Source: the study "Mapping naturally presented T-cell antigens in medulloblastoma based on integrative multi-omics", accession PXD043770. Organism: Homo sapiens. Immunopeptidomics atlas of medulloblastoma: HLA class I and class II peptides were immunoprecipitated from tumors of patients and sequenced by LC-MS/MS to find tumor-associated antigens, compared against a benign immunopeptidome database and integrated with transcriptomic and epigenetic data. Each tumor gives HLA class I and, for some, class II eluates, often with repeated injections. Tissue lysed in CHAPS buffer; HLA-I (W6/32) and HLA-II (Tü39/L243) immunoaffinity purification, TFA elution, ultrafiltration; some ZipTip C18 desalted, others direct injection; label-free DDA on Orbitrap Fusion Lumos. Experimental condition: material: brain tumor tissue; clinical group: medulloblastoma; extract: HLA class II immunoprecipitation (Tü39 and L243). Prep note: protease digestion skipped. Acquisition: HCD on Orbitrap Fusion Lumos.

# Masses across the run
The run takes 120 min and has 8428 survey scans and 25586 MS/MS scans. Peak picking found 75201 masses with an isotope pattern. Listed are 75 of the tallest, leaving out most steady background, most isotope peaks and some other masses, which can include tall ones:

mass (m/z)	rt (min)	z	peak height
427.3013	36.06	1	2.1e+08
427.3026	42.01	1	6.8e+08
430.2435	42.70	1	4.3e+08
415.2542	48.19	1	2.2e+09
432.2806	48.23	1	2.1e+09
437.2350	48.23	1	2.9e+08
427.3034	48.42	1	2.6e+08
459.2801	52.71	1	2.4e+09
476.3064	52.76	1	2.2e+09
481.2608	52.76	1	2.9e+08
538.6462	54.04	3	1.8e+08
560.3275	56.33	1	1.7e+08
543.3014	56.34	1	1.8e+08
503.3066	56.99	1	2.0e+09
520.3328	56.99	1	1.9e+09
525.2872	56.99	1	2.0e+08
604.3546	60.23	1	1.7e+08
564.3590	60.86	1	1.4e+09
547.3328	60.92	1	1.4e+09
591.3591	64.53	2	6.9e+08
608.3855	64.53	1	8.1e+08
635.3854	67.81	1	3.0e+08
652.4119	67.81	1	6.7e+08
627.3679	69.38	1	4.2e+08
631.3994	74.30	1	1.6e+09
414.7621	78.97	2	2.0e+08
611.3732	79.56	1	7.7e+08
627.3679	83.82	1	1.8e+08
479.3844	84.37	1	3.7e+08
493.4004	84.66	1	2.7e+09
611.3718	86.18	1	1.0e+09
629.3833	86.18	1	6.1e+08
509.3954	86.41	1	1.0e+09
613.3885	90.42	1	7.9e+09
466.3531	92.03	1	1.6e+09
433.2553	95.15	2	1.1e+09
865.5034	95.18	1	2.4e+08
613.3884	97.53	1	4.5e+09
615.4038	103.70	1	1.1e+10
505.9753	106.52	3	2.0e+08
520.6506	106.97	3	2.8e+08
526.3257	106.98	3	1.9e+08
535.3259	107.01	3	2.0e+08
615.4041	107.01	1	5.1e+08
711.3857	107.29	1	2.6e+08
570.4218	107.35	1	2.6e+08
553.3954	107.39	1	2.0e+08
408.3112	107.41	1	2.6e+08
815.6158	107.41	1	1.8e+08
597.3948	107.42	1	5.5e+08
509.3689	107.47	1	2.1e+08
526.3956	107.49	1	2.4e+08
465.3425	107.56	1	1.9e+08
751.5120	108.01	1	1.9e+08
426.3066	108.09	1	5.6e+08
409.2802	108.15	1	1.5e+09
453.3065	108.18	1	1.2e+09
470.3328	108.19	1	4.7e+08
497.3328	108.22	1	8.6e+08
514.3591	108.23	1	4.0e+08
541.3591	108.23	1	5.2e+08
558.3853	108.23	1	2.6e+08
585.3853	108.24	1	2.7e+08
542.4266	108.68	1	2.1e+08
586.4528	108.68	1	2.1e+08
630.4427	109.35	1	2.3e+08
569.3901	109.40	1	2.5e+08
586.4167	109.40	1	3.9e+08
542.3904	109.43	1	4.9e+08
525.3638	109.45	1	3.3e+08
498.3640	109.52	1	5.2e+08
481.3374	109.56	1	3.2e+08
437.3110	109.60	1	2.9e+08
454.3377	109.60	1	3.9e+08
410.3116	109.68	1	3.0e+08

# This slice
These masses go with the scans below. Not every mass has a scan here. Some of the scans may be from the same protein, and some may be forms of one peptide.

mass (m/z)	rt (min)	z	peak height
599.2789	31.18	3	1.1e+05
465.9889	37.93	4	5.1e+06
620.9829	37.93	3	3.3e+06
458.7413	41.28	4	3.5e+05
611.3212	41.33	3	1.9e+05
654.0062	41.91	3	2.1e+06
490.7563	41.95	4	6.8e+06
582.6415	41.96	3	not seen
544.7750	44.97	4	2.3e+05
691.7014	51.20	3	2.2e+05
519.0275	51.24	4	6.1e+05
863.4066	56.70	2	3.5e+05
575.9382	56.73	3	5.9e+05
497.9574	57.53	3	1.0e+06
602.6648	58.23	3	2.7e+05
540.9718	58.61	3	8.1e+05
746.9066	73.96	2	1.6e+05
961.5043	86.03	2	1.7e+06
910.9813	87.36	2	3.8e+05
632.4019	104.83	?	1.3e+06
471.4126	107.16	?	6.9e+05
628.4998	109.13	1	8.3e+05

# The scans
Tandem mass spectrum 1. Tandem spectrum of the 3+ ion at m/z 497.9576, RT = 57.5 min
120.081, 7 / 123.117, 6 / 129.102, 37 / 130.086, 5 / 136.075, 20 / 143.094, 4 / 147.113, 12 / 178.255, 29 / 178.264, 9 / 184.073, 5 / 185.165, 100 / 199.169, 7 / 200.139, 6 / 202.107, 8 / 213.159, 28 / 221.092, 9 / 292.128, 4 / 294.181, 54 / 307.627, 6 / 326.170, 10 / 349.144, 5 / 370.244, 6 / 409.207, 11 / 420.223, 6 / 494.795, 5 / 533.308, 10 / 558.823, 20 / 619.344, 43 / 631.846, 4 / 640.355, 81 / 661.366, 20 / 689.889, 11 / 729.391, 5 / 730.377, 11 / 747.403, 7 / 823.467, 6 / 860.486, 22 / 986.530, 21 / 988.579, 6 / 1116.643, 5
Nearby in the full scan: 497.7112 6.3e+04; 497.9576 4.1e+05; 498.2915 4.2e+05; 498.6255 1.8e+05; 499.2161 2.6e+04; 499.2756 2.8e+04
Fragment annotation: 120.081 (imm F) | 129.102 (y_1-H2O) | 130.086 (y_1-NH3) | 136.075 (imm Y) | 147.113 (y_1) | 185.165 (a_2) | 200.139 (int(AK)) | 213.159 (b_2) | 221.092 (int(YG)) | 292.128 (int(YGA)) | 294.181 (y_2) | 326.170 (int(PLD)) | 370.244 (int(KLQ)) | 409.207 (y_3) | 420.223 (int(YGAK)) | 494.795 (y_8^2) | 558.823 (y_10^2) | 619.344 (y_5) | 631.846 (y_11-NH3^2) | 640.355 (y_11^2) | 689.889 (y_12^2) | 729.391 (y_6-H2O) | 730.377 (y_6-NH3) | 747.403 (y_6) | 860.486 (y_7) | 988.579 (y_8) | 1116.643 (y_10)
Candidate: LVYGAKLQPLDFK
Posterior probability: 99%

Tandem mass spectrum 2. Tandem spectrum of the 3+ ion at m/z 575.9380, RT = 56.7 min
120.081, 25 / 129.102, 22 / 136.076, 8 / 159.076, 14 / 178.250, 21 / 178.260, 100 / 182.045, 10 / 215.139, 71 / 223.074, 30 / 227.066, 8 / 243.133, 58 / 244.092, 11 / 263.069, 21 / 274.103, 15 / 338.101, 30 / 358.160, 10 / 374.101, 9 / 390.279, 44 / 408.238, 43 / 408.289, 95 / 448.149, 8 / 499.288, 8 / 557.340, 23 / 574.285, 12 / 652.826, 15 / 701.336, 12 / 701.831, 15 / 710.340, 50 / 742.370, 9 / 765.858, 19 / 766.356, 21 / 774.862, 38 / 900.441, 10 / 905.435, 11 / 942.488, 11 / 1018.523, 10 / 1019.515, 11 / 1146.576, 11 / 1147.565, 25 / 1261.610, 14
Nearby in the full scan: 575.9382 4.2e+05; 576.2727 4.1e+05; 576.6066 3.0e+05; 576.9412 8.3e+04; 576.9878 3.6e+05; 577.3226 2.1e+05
Fragment annotation: 120.081 (imm F) | 159.076 (y_2-CH4SO) | 215.139 (a_2) | 223.074 (y_2) | 243.133 (b_2) | 274.103 (y_3-CH4SO) | 338.101 (y_3) | 358.160 (b_3) | 448.149 (y_4-H2O) | 499.288 (int(LKEQ)) | 574.285 (b_10^2) | 900.441 (y_8-CH4SO) | 1147.565 (b_10)
Candidate: IEDGFSLKEQLQDM(+15.99)G
Posterior probability: 90%

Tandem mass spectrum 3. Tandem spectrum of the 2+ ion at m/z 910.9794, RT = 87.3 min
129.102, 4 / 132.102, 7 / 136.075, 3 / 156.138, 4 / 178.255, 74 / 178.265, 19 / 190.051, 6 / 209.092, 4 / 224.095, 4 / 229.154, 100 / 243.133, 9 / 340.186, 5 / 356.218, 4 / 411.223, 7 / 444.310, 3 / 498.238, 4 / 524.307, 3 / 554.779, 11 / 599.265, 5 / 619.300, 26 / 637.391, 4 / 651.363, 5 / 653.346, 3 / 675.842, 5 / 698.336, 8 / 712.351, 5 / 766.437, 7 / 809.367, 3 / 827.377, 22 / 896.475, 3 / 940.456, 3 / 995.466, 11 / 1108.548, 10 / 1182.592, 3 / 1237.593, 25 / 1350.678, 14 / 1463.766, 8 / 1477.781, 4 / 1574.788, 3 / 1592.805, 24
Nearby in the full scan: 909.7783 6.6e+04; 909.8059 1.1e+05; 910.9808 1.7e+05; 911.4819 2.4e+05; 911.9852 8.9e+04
Fragment annotation: 132.102 (y_1) | 229.154 (y_2) | 243.133 (int(LE)) | 340.186 (y_3-H2O) | 356.218 (int(LEL)) | 411.223 (int(EPAL)) | 498.238 (b_9^2) | 524.307 (int(PALEL)) | 554.779 (b_10^2) | 599.265 (b_5) | 619.300 (b_11^2) | 637.391 (int(PALELL)) | 675.842 (b_12^2) | 698.336 (b_6) | 712.351 (int(PEKEVE)) | 809.367 (b_7-H2O) | 827.377 (b_7) | 995.466 (b_9) | 1108.548 (b_10) | 1237.593 (b_11) | 1350.678 (b_12) | 1463.766 (b_13) | 1574.788 (b_14-H2O) | 1592.805 (b_14)
Candidate: DPEKEVEPALELLEPI
Posterior probability: 99%

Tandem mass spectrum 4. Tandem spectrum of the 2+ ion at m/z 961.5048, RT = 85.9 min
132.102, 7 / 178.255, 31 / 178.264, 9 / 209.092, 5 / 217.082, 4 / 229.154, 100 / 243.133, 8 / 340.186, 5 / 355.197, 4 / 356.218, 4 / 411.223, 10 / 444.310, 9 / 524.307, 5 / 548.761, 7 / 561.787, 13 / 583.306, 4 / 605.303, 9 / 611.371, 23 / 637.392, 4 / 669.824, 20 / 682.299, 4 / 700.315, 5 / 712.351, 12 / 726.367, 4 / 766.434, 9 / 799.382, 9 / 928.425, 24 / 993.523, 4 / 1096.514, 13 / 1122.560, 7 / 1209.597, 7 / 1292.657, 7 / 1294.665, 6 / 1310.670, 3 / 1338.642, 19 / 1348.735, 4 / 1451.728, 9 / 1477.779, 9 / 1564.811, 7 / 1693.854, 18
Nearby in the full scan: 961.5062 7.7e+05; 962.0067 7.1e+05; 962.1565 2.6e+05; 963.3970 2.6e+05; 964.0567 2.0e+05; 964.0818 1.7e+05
Against scan 3, the neutral mass is about 101.05 Da heavier. Recurring here: scan 3's y_1 and y_2. Shifted by that mass, divided by the ion's charge: scan 3's b_5 to 700.315 (b_6 here), b_6 to 799.382 (b_7 here), b_7 to 928.425 (b_8 here), b_9 to 1096.514 (b_10 here), b_9^2 to 548.761 (b_10^2 here).
Fragment annotation: 132.102 (y_1) | 217.082 (b_2) | 229.154 (y_2) | 243.133 (int(LE)) | 340.186 (y_3-H2O) | 355.197 (int(PEK)) | 356.218 (int(LEL)) | 411.223 (int(EPAL)) | 524.307 (int(PALEL)) | 548.761 (b_10^2) | 583.306 (int(PEKEV)) | 605.303 (b_11^2) | 637.392 (int(PALELL)) | 669.824 (b_12^2) | 682.299 (b_6-H2O) | 700.315 (b_6) | 712.351 (int(PEKEVE)) | 726.367 (b_13^2) | 799.382 (b_7) | 928.425 (b_8) | 1096.514 (b_10) | 1209.597 (b_11) | 1338.642 (b_12) | 1451.728 (b_13) | 1564.811 (b_14) | 1693.854 (b_15)
Candidate: TDPEKEVEPALELLEPI
Posterior probability: 99%

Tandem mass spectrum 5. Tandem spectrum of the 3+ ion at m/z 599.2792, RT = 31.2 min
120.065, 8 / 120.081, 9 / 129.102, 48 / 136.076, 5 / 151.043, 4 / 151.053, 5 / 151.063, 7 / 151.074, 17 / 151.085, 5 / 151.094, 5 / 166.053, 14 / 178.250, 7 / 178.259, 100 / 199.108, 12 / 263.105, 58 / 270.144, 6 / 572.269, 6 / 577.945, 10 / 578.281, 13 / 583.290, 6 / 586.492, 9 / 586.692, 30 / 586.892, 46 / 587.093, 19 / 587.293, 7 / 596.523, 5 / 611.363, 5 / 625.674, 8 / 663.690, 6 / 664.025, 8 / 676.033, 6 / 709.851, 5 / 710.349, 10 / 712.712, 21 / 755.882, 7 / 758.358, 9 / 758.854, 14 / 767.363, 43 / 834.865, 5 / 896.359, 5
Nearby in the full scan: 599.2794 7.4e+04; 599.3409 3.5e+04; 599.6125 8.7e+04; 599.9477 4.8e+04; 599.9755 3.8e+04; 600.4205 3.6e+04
Fragment annotation: 120.081 (imm F) | 136.076 (imm Y) | 166.053 (y_1) | 199.108 (y_2-CH4SO) | 263.105 (y_2) | 577.945 (p-CH4SO^3) | 578.281 (p-CH4SO^3 M+1) | 709.851 (b_12^2) | 758.358 (b_13-H2O^2) | 758.854 (b_13-NH3^2) | 767.363 (b_13^2)
Candidate: KAFYKSFSKESDDPM(+15.99)
Posterior probability: 60%
Could also be: other (confidence 40%)

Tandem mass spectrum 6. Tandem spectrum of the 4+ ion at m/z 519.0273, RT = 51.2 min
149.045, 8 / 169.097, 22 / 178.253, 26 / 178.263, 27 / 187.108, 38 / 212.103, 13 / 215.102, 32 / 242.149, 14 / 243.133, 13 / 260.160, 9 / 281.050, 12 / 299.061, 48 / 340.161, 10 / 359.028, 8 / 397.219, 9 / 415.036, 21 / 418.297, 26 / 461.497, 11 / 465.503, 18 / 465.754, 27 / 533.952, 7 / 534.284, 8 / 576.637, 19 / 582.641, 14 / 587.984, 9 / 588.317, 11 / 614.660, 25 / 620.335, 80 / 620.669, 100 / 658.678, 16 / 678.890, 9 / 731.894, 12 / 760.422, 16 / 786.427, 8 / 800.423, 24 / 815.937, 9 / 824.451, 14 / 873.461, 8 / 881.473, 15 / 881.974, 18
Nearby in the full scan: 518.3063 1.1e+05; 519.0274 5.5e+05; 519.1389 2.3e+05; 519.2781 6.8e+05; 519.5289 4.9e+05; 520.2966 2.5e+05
Fragment annotation: 187.108 (a_2) | 215.102 (b_2) | 242.149 (y_2-H2O) | 243.133 (y_2-NH3) | 260.160 (y_2) | 340.161 (int(PNQ)) | 397.219 (y_3) | 465.503 (y_15^4) | 465.754 (y_15^4 M+1) | 587.984 (y_14^3) | 588.317 (y_14^3 M+1) | 620.335 (y_15^3) | 620.669 (y_15^3 M+1) | 658.678 (y_16^3) | 678.890 (y_11^2) | 760.422 (y_12^2) | 815.937 (y_13-NH3^2) | 824.451 (y_13^2) | 881.473 (y_14^2) | 881.974 (y_14^2 M+1)
Candidate: VDPNQYYKIRSQAIHQL
Posterior probability: 99%

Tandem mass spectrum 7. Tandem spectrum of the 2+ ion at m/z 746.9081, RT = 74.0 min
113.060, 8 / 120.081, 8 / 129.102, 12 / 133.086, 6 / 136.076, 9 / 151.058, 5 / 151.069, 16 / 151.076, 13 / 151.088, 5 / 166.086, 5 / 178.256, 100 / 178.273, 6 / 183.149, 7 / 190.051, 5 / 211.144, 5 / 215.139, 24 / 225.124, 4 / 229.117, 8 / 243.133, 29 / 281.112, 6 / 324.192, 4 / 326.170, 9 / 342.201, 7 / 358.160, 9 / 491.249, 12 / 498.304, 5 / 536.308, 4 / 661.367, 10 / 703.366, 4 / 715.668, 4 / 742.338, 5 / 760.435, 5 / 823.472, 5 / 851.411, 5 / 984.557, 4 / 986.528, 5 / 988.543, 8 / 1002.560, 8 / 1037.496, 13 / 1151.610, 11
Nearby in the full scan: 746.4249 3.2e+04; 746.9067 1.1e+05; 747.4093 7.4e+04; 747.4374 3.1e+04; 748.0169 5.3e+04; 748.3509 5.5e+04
Fragment annotation: 120.081 (imm F) | 136.076 (imm Y) | 166.086 (y_1) | 215.139 (a_2) | 225.124 (b_2-H2O) | 243.133 (b_2) | 281.112 (y_2) | 324.192 (b_3-H2O) | 326.170 (int(PLD)) | 342.201 (b_3) | 491.249 (y_4) | 984.557 (b_9-H2O) | 988.543 (y_9) | 1002.560 (b_9) | 1151.610 (y_10)
Candidate: ELVYGAKLQPLDF
Posterior probability: 99%

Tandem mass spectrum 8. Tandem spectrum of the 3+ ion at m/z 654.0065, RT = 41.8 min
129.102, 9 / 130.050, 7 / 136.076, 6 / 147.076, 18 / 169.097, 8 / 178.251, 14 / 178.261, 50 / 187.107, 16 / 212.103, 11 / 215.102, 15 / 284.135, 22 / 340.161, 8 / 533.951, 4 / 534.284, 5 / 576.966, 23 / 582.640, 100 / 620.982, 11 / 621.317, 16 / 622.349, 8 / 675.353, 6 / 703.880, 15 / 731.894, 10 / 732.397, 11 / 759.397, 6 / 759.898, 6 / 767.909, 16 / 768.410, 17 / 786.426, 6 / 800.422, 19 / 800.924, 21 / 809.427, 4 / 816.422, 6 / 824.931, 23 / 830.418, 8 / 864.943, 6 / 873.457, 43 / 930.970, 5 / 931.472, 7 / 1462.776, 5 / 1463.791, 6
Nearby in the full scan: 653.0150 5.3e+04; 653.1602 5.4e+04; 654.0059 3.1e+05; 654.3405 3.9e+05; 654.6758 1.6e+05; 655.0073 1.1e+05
Against scan 6, this peptide measures about 113.08 Da lighter. Recurring here: that scan's b_2. Shifted by that mass, divided by the ion's charge: scan 6's y_2 to 147.076 (y_1 here), y_3 to 284.135 (y_2 here), y_11^2 to 622.349 (y_10^2 here), y_12^2 to 703.880 (y_11^2 here), y_13^2 to 767.909 (y_12^2 here).
Fragment annotation: 130.050 (y_1-NH3) | 136.076 (imm Y) | 147.076 (y_1) | 187.107 (a_2) | 215.102 (b_2) | 284.135 (y_2) | 340.161 (int(PNQ)) | 582.640 (y_14^3) | 620.982 (y_15^3) | 621.317 (y_15^3 M+1) | 622.349 (y_10^2) | 703.880 (y_11^2) | 759.397 (y_12-NH3^2) | 759.898 (y_12-NH3^2 M+1) | 767.909 (y_12^2) | 768.410 (y_12^2 M+1) | 816.422 (y_13-NH3^2) | 824.931 (y_13^2) | 864.943 (y_14-NH3^2) | 873.457 (y_14^2) | 930.970 (y_15^2) | 931.472 (y_15^2 M+1)
Candidate: VDPNQYYKIRSQAIHQ
Posterior probability: 99%

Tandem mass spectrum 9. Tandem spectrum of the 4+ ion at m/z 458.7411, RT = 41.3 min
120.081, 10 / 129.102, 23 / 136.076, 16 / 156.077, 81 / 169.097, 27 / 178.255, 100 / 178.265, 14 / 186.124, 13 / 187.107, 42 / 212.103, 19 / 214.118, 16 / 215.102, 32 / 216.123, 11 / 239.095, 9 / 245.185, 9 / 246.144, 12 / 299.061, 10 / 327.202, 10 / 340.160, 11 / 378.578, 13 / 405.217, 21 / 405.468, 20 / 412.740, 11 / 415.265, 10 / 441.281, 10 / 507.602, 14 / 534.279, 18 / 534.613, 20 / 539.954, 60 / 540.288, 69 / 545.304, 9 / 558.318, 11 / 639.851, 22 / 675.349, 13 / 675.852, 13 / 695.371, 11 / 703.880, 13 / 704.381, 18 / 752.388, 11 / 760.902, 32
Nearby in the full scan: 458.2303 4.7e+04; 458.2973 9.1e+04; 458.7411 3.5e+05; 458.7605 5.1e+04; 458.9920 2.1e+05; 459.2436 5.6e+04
Against scan 8, the neutral mass is about 128.06 Da lighter. Recurring here: that scan's b_2. Shifted by that mass, divided by the ion's charge: that scan's y_2 to 156.077 (y_1 here), y_10^2 to 558.318 (y_9^2 here), y_11^2 to 639.851 (y_10^2 here), y_12^2 to 703.880 (y_11^2 here), y_13^2 to 760.902 (y_12^2 here).
Fragment annotation: 136.076 (imm Y) | 156.077 (y_1) | 187.107 (a_2) | 212.103 (int(PN)) | 215.102 (b_2) | 340.160 (int(PNQ)) | 405.217 (y_13^4) | 405.468 (y_13^4 M+1) | 412.740 (y_7^2) | 507.602 (y_12^3) | 539.954 (y_13^3) | 540.288 (y_13^3 M+1) | 558.318 (y_9^2) | 639.851 (y_10^2) | 695.371 (y_11-NH3^2) | 703.880 (y_11^2) | 704.381 (y_11^2 M+1) | 752.388 (y_12-NH3^2) | 760.902 (y_12^2)
Candidate: VDPNQYYKIRSQAIH
Posterior probability: 99%

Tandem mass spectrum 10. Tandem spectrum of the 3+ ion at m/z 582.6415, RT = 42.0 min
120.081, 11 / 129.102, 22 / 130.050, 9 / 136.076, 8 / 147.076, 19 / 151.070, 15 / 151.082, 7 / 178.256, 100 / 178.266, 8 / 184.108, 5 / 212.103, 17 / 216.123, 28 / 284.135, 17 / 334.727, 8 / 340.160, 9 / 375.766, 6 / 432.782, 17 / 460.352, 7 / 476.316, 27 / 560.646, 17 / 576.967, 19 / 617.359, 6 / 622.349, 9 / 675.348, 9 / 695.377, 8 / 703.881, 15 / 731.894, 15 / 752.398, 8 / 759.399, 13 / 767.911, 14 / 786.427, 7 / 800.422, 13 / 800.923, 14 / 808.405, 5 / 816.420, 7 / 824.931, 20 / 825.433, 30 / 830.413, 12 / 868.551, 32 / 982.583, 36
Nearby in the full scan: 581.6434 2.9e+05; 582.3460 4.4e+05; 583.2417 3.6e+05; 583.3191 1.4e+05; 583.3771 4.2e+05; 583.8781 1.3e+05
Compared with scan 8, this peptide measures about 214.09 Da lighter. The peaks in common include that scan's y_1, y_2, y_10^2, y_11^2, y_12^2 and y_13^2.
Fragment annotation: 130.050 (y_1-NH3) | 136.076 (imm Y) | 147.076 (y_1) | 184.108 (a_2) | 212.103 (b_2) | 284.135 (y_2) | 340.160 (b_3) | 576.967 (p-NH3^3) | 622.349 (y_10^2) | 675.348 (b_11^2) | 703.881 (y_11^2) | 731.894 (b_12^2) | 759.399 (y_12-NH3^2) | 767.911 (y_12^2) | 800.422 (b_13^2) | 800.923 (b_13^2 M+1) | 816.420 (y_13-NH3^2) | 824.931 (y_13^2) | 825.433 (y_13^2 M+1)
Candidate: PNQYYKIRSQAIHQ
Posterior probability: 99%

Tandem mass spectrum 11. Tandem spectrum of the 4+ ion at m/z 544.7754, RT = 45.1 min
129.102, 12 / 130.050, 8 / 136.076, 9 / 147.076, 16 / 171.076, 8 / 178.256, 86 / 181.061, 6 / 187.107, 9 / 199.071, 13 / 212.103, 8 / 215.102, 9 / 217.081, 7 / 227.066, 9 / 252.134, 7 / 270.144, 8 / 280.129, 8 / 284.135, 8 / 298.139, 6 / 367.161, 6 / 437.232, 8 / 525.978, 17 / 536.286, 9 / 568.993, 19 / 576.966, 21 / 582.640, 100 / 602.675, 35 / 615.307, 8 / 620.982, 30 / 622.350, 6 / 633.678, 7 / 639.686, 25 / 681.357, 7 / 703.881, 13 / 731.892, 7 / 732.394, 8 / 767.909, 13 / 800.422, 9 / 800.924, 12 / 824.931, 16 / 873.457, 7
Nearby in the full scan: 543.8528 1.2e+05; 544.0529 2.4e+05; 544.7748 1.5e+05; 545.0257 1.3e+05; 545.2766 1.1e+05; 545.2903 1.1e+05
Relative to scan 8, this peptide measures about 216.07 Da heavier. The peaks in common include scan 8's y_2, y_10^2, y_11^2, y_12^2, y_13^2, y_14^2, y_14^3 and y_15^3.
Fragment annotation: 130.050 (y_1-NH3) | 136.076 (imm Y) | 147.076 (y_1) | 187.107 (int(SV)) | 199.071 (b_2-H2O) | 212.103 (int(PN)) | 215.102 (int(VD)) | 217.081 (b_2) | 284.135 (y_2) | 298.139 (b_3-H2O) | 582.640 (y_14^3) | 620.982 (y_15^3) | 622.350 (y_10^2) | 703.881 (y_11^2) | 767.909 (y_12^2) | 824.931 (y_13^2) | 873.457 (y_14^2)
Candidate: ESVDPNQYYKIRSQAIHQ
Posterior probability: 99%

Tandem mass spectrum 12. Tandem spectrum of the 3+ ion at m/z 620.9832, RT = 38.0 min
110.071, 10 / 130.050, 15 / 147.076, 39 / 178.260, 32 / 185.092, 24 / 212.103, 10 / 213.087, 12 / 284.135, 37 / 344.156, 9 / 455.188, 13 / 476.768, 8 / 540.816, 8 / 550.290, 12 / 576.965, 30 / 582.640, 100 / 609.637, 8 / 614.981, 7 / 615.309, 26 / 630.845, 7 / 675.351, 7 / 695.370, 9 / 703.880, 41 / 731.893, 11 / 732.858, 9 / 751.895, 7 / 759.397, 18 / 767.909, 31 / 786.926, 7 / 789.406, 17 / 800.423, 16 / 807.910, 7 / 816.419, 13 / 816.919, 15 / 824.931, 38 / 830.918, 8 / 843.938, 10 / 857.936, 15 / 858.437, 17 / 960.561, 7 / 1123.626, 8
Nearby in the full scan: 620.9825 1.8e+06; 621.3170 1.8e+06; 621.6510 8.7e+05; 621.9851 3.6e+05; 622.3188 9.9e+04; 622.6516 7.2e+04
Relative to scan 8, this peptide measures about 99.07 Da lighter. Recurring here: scan 8's y_1, y_2, y_11^2, y_12^2, y_13^2 and y_14^3.
Fragment annotation: 110.071 (imm H) | 130.050 (y_1-NH3) | 147.076 (y_1) | 185.092 (a_2) | 212.103 (int(PN)) | 213.087 (b_2) | 284.135 (y_2) | 455.188 (b_4) | 476.768 (y_8^2) | 540.816 (y_9^2) | 550.290 (y_13^3) | 582.640 (y_14^3) | 614.981 (p-H2O^3) | 615.309 (p-NH3^3) | 695.370 (y_11-NH3^2) | 703.880 (y_11^2) | 732.858 (b_12^2) | 759.397 (y_12-NH3^2) | 767.909 (y_12^2) | 789.406 (b_13^2) | 816.419 (y_13-NH3^2) | 816.919 (y_13-NH3^2 M+1) | 824.931 (y_13^2) | 857.936 (b_14^2) | 858.437 (b_14^2 M+1)
Candidate: DPNQYYKIRSQAIHQ
Posterior probability: 99%

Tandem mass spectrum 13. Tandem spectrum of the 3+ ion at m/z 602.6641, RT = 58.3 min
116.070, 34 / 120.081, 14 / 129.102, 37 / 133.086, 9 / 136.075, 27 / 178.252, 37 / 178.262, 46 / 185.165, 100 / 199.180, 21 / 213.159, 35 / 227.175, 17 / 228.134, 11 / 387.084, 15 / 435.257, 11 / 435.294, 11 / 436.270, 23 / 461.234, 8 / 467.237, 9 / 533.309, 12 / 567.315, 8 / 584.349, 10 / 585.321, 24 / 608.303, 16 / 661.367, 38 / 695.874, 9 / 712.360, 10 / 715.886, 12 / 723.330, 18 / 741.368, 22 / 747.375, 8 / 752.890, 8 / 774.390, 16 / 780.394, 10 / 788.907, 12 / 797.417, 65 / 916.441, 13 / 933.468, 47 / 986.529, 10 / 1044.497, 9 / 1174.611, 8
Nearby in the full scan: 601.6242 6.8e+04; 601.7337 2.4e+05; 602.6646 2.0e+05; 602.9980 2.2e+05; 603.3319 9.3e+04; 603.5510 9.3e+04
Against scan 1, the neutral mass is about 314.12 Da heavier. Shared peaks include that scan's b_2. Shifted by that mass: scan 1's y_1 to 461.234 (y_4 here), y_2 to 608.303 (y_5 here), y_3 to 723.330 (y_6 here), y_5 to 933.468 (y_8 here), y_7 to 1174.611 (y_10 here).
Fragment annotation: 120.081 (imm F) | 136.075 (imm Y) | 185.165 (a_2) | 213.159 (b_2) | 461.234 (y_4) | 467.237 (y_8^2) | 608.303 (y_5) | 715.886 (y_13^2) | 723.330 (y_6) | 788.907 (y_14-NH3^2) | 797.417 (y_14^2) | 916.441 (y_8-NH3) | 933.468 (y_8) | 1044.497 (y_9-NH3) | 1174.611 (y_10)
Candidate: LVYGAKLQPLDFKENA
Posterior probability: 90%

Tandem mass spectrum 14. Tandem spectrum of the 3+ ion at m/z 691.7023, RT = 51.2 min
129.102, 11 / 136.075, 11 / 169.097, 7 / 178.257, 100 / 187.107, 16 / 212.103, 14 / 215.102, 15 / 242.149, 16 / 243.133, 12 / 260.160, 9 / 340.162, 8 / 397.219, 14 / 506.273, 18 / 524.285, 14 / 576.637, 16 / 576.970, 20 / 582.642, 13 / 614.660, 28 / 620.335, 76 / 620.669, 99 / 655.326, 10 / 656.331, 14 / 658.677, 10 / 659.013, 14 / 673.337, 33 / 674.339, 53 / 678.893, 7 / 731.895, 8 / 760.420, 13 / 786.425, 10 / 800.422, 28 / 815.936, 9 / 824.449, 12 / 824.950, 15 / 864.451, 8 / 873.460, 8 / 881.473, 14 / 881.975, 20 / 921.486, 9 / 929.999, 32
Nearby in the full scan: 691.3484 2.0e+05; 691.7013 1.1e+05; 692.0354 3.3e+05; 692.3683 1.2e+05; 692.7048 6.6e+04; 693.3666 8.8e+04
Same neutral mass as scan 6, at another charge and at about the same time. Recurring here: scan 6's y_2, y_3, y_11^2, y_12^2, y_13^2, y_14^2, y_15^3 and y_16^3.
Fragment annotation: 136.075 (imm Y) | 187.107 (a_2) | 215.102 (b_2) | 242.149 (y_2-H2O) | 243.133 (y_2-NH3) | 260.160 (y_2) | 340.162 (int(PNQ)) | 397.219 (y_3) | 620.335 (y_15^3) | 620.669 (y_15^3 M+1) | 658.677 (y_16^3) | 659.013 (y_16^3 M+1) | 674.339 (b_11-NH3^2) | 678.893 (y_11^2) | 760.420 (y_12^2) | 815.936 (y_13-NH3^2) | 824.449 (y_13^2) | 824.950 (y_13^2 M+1) | 881.473 (y_14^2) | 881.975 (y_14^2 M+1) | 921.486 (y_15-NH3^2) | 929.999 (y_15^2)
Candidate: VDPNQYYKIRSQAIHQL
Posterior probability: 90%

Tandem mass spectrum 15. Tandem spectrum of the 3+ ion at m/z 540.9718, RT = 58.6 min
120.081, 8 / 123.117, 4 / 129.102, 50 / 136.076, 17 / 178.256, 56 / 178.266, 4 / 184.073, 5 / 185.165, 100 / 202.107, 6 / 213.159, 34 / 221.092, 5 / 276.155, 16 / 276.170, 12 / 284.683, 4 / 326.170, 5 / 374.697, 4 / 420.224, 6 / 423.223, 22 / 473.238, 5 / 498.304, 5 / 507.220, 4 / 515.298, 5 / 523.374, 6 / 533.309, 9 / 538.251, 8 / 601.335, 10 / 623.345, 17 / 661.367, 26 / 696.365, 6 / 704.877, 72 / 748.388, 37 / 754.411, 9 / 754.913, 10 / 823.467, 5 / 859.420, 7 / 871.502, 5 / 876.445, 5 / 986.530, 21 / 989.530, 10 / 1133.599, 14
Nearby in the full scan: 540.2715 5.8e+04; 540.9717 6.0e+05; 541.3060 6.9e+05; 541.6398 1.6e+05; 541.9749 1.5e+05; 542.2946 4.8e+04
Compared with scan 1, this peptide measures about 129.04 Da heavier. The peaks in common include that scan's b_2. Moved by the same mass: that scan's y_1 to 276.155 (y_2 here), y_2 to 423.223 (y_3 here), y_3 to 538.251 (y_4 here), y_5 to 748.388 (y_6 here), y_6 to 876.445 (y_7 here).
Fragment annotation: 120.081 (imm F) | 136.076 (imm Y) | 185.165 (a_2) | 213.159 (b_2) | 221.092 (int(YG)) | 276.155 (y_2) | 276.170 (int(FK)) | 326.170 (y_5^2) | 374.697 (y_6^2) | 420.224 (int(YGAK)) | 423.223 (y_3) | 473.238 (int(PLDF)) | 538.251 (y_4) | 601.335 (int(PLDFK)) | 623.345 (y_11^2) | 696.365 (y_12-NH3^2) | 704.877 (y_12^2) | 748.388 (y_6) | 754.411 (y_13^2) | 754.913 (y_13^2 M+1) | 859.420 (y_7-NH3) | 876.445 (y_7) | 989.530 (y_8)
Candidate: LVYGAKLQPLDFKE
Posterior probability: 99%

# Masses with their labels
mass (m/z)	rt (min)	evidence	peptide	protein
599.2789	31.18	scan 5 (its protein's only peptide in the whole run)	KAFYKSFSKESDDPM(+15.99) (uncertain)	HSP90B1, if the peptide is right (rests on one peptide)
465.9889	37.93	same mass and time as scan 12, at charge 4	DPNQYYKIRSQAIHQ	KARS1
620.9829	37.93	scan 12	DPNQYYKIRSQAIHQ	KARS1
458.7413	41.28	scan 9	VDPNQYYKIRSQAIH	KARS1
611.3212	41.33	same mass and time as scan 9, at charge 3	VDPNQYYKIRSQAIH	KARS1
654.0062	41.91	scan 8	VDPNQYYKIRSQAIHQ	KARS1
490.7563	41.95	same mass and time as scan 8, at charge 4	VDPNQYYKIRSQAIHQ	KARS1
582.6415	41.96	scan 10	PNQYYKIRSQAIHQ	KARS1
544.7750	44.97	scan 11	ESVDPNQYYKIRSQAIHQ	KARS1
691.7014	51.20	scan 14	VDPNQYYKIRSQAIHQL	KARS1
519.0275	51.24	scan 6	VDPNQYYKIRSQAIHQL	KARS1
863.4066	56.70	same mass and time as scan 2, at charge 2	IEDGFSLKEQLQDM(+15.99)G	SERPINC1
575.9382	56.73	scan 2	IEDGFSLKEQLQDM(+15.99)G	SERPINC1
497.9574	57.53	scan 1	LVYGAKLQPLDFK	SERPINC1
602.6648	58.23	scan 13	LVYGAKLQPLDFKENA	SERPINC1
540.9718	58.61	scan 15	LVYGAKLQPLDFKE	SERPINC1
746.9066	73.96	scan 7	ELVYGAKLQPLDF	SERPINC1
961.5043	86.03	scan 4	TDPEKEVEPALELLEPI	GDI1
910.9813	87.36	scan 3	DPEKEVEPALELLEPI	GDI1
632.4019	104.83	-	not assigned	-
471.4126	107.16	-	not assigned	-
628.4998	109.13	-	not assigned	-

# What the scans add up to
- Scans 1, 2, 7, 13 and 15: 5 peptides of Antithrombin-III (SERPINC1, P01008). These scans cover residues 195-211 and 357-371 of its 464 residues.
- Scans 3 and 4: 2 peptides of Rab GDP dissociation inhibitor alpha (GDI1, P31150). These scans cover residues 360-376 of its 447 residues.
- Scans 6, 8, 9, 10, 11, 12 and 14: 6 peptides of Lysine--tRNA ligase (KARS1, Q15046). These scans cover residues 69-87 of its 597 residues.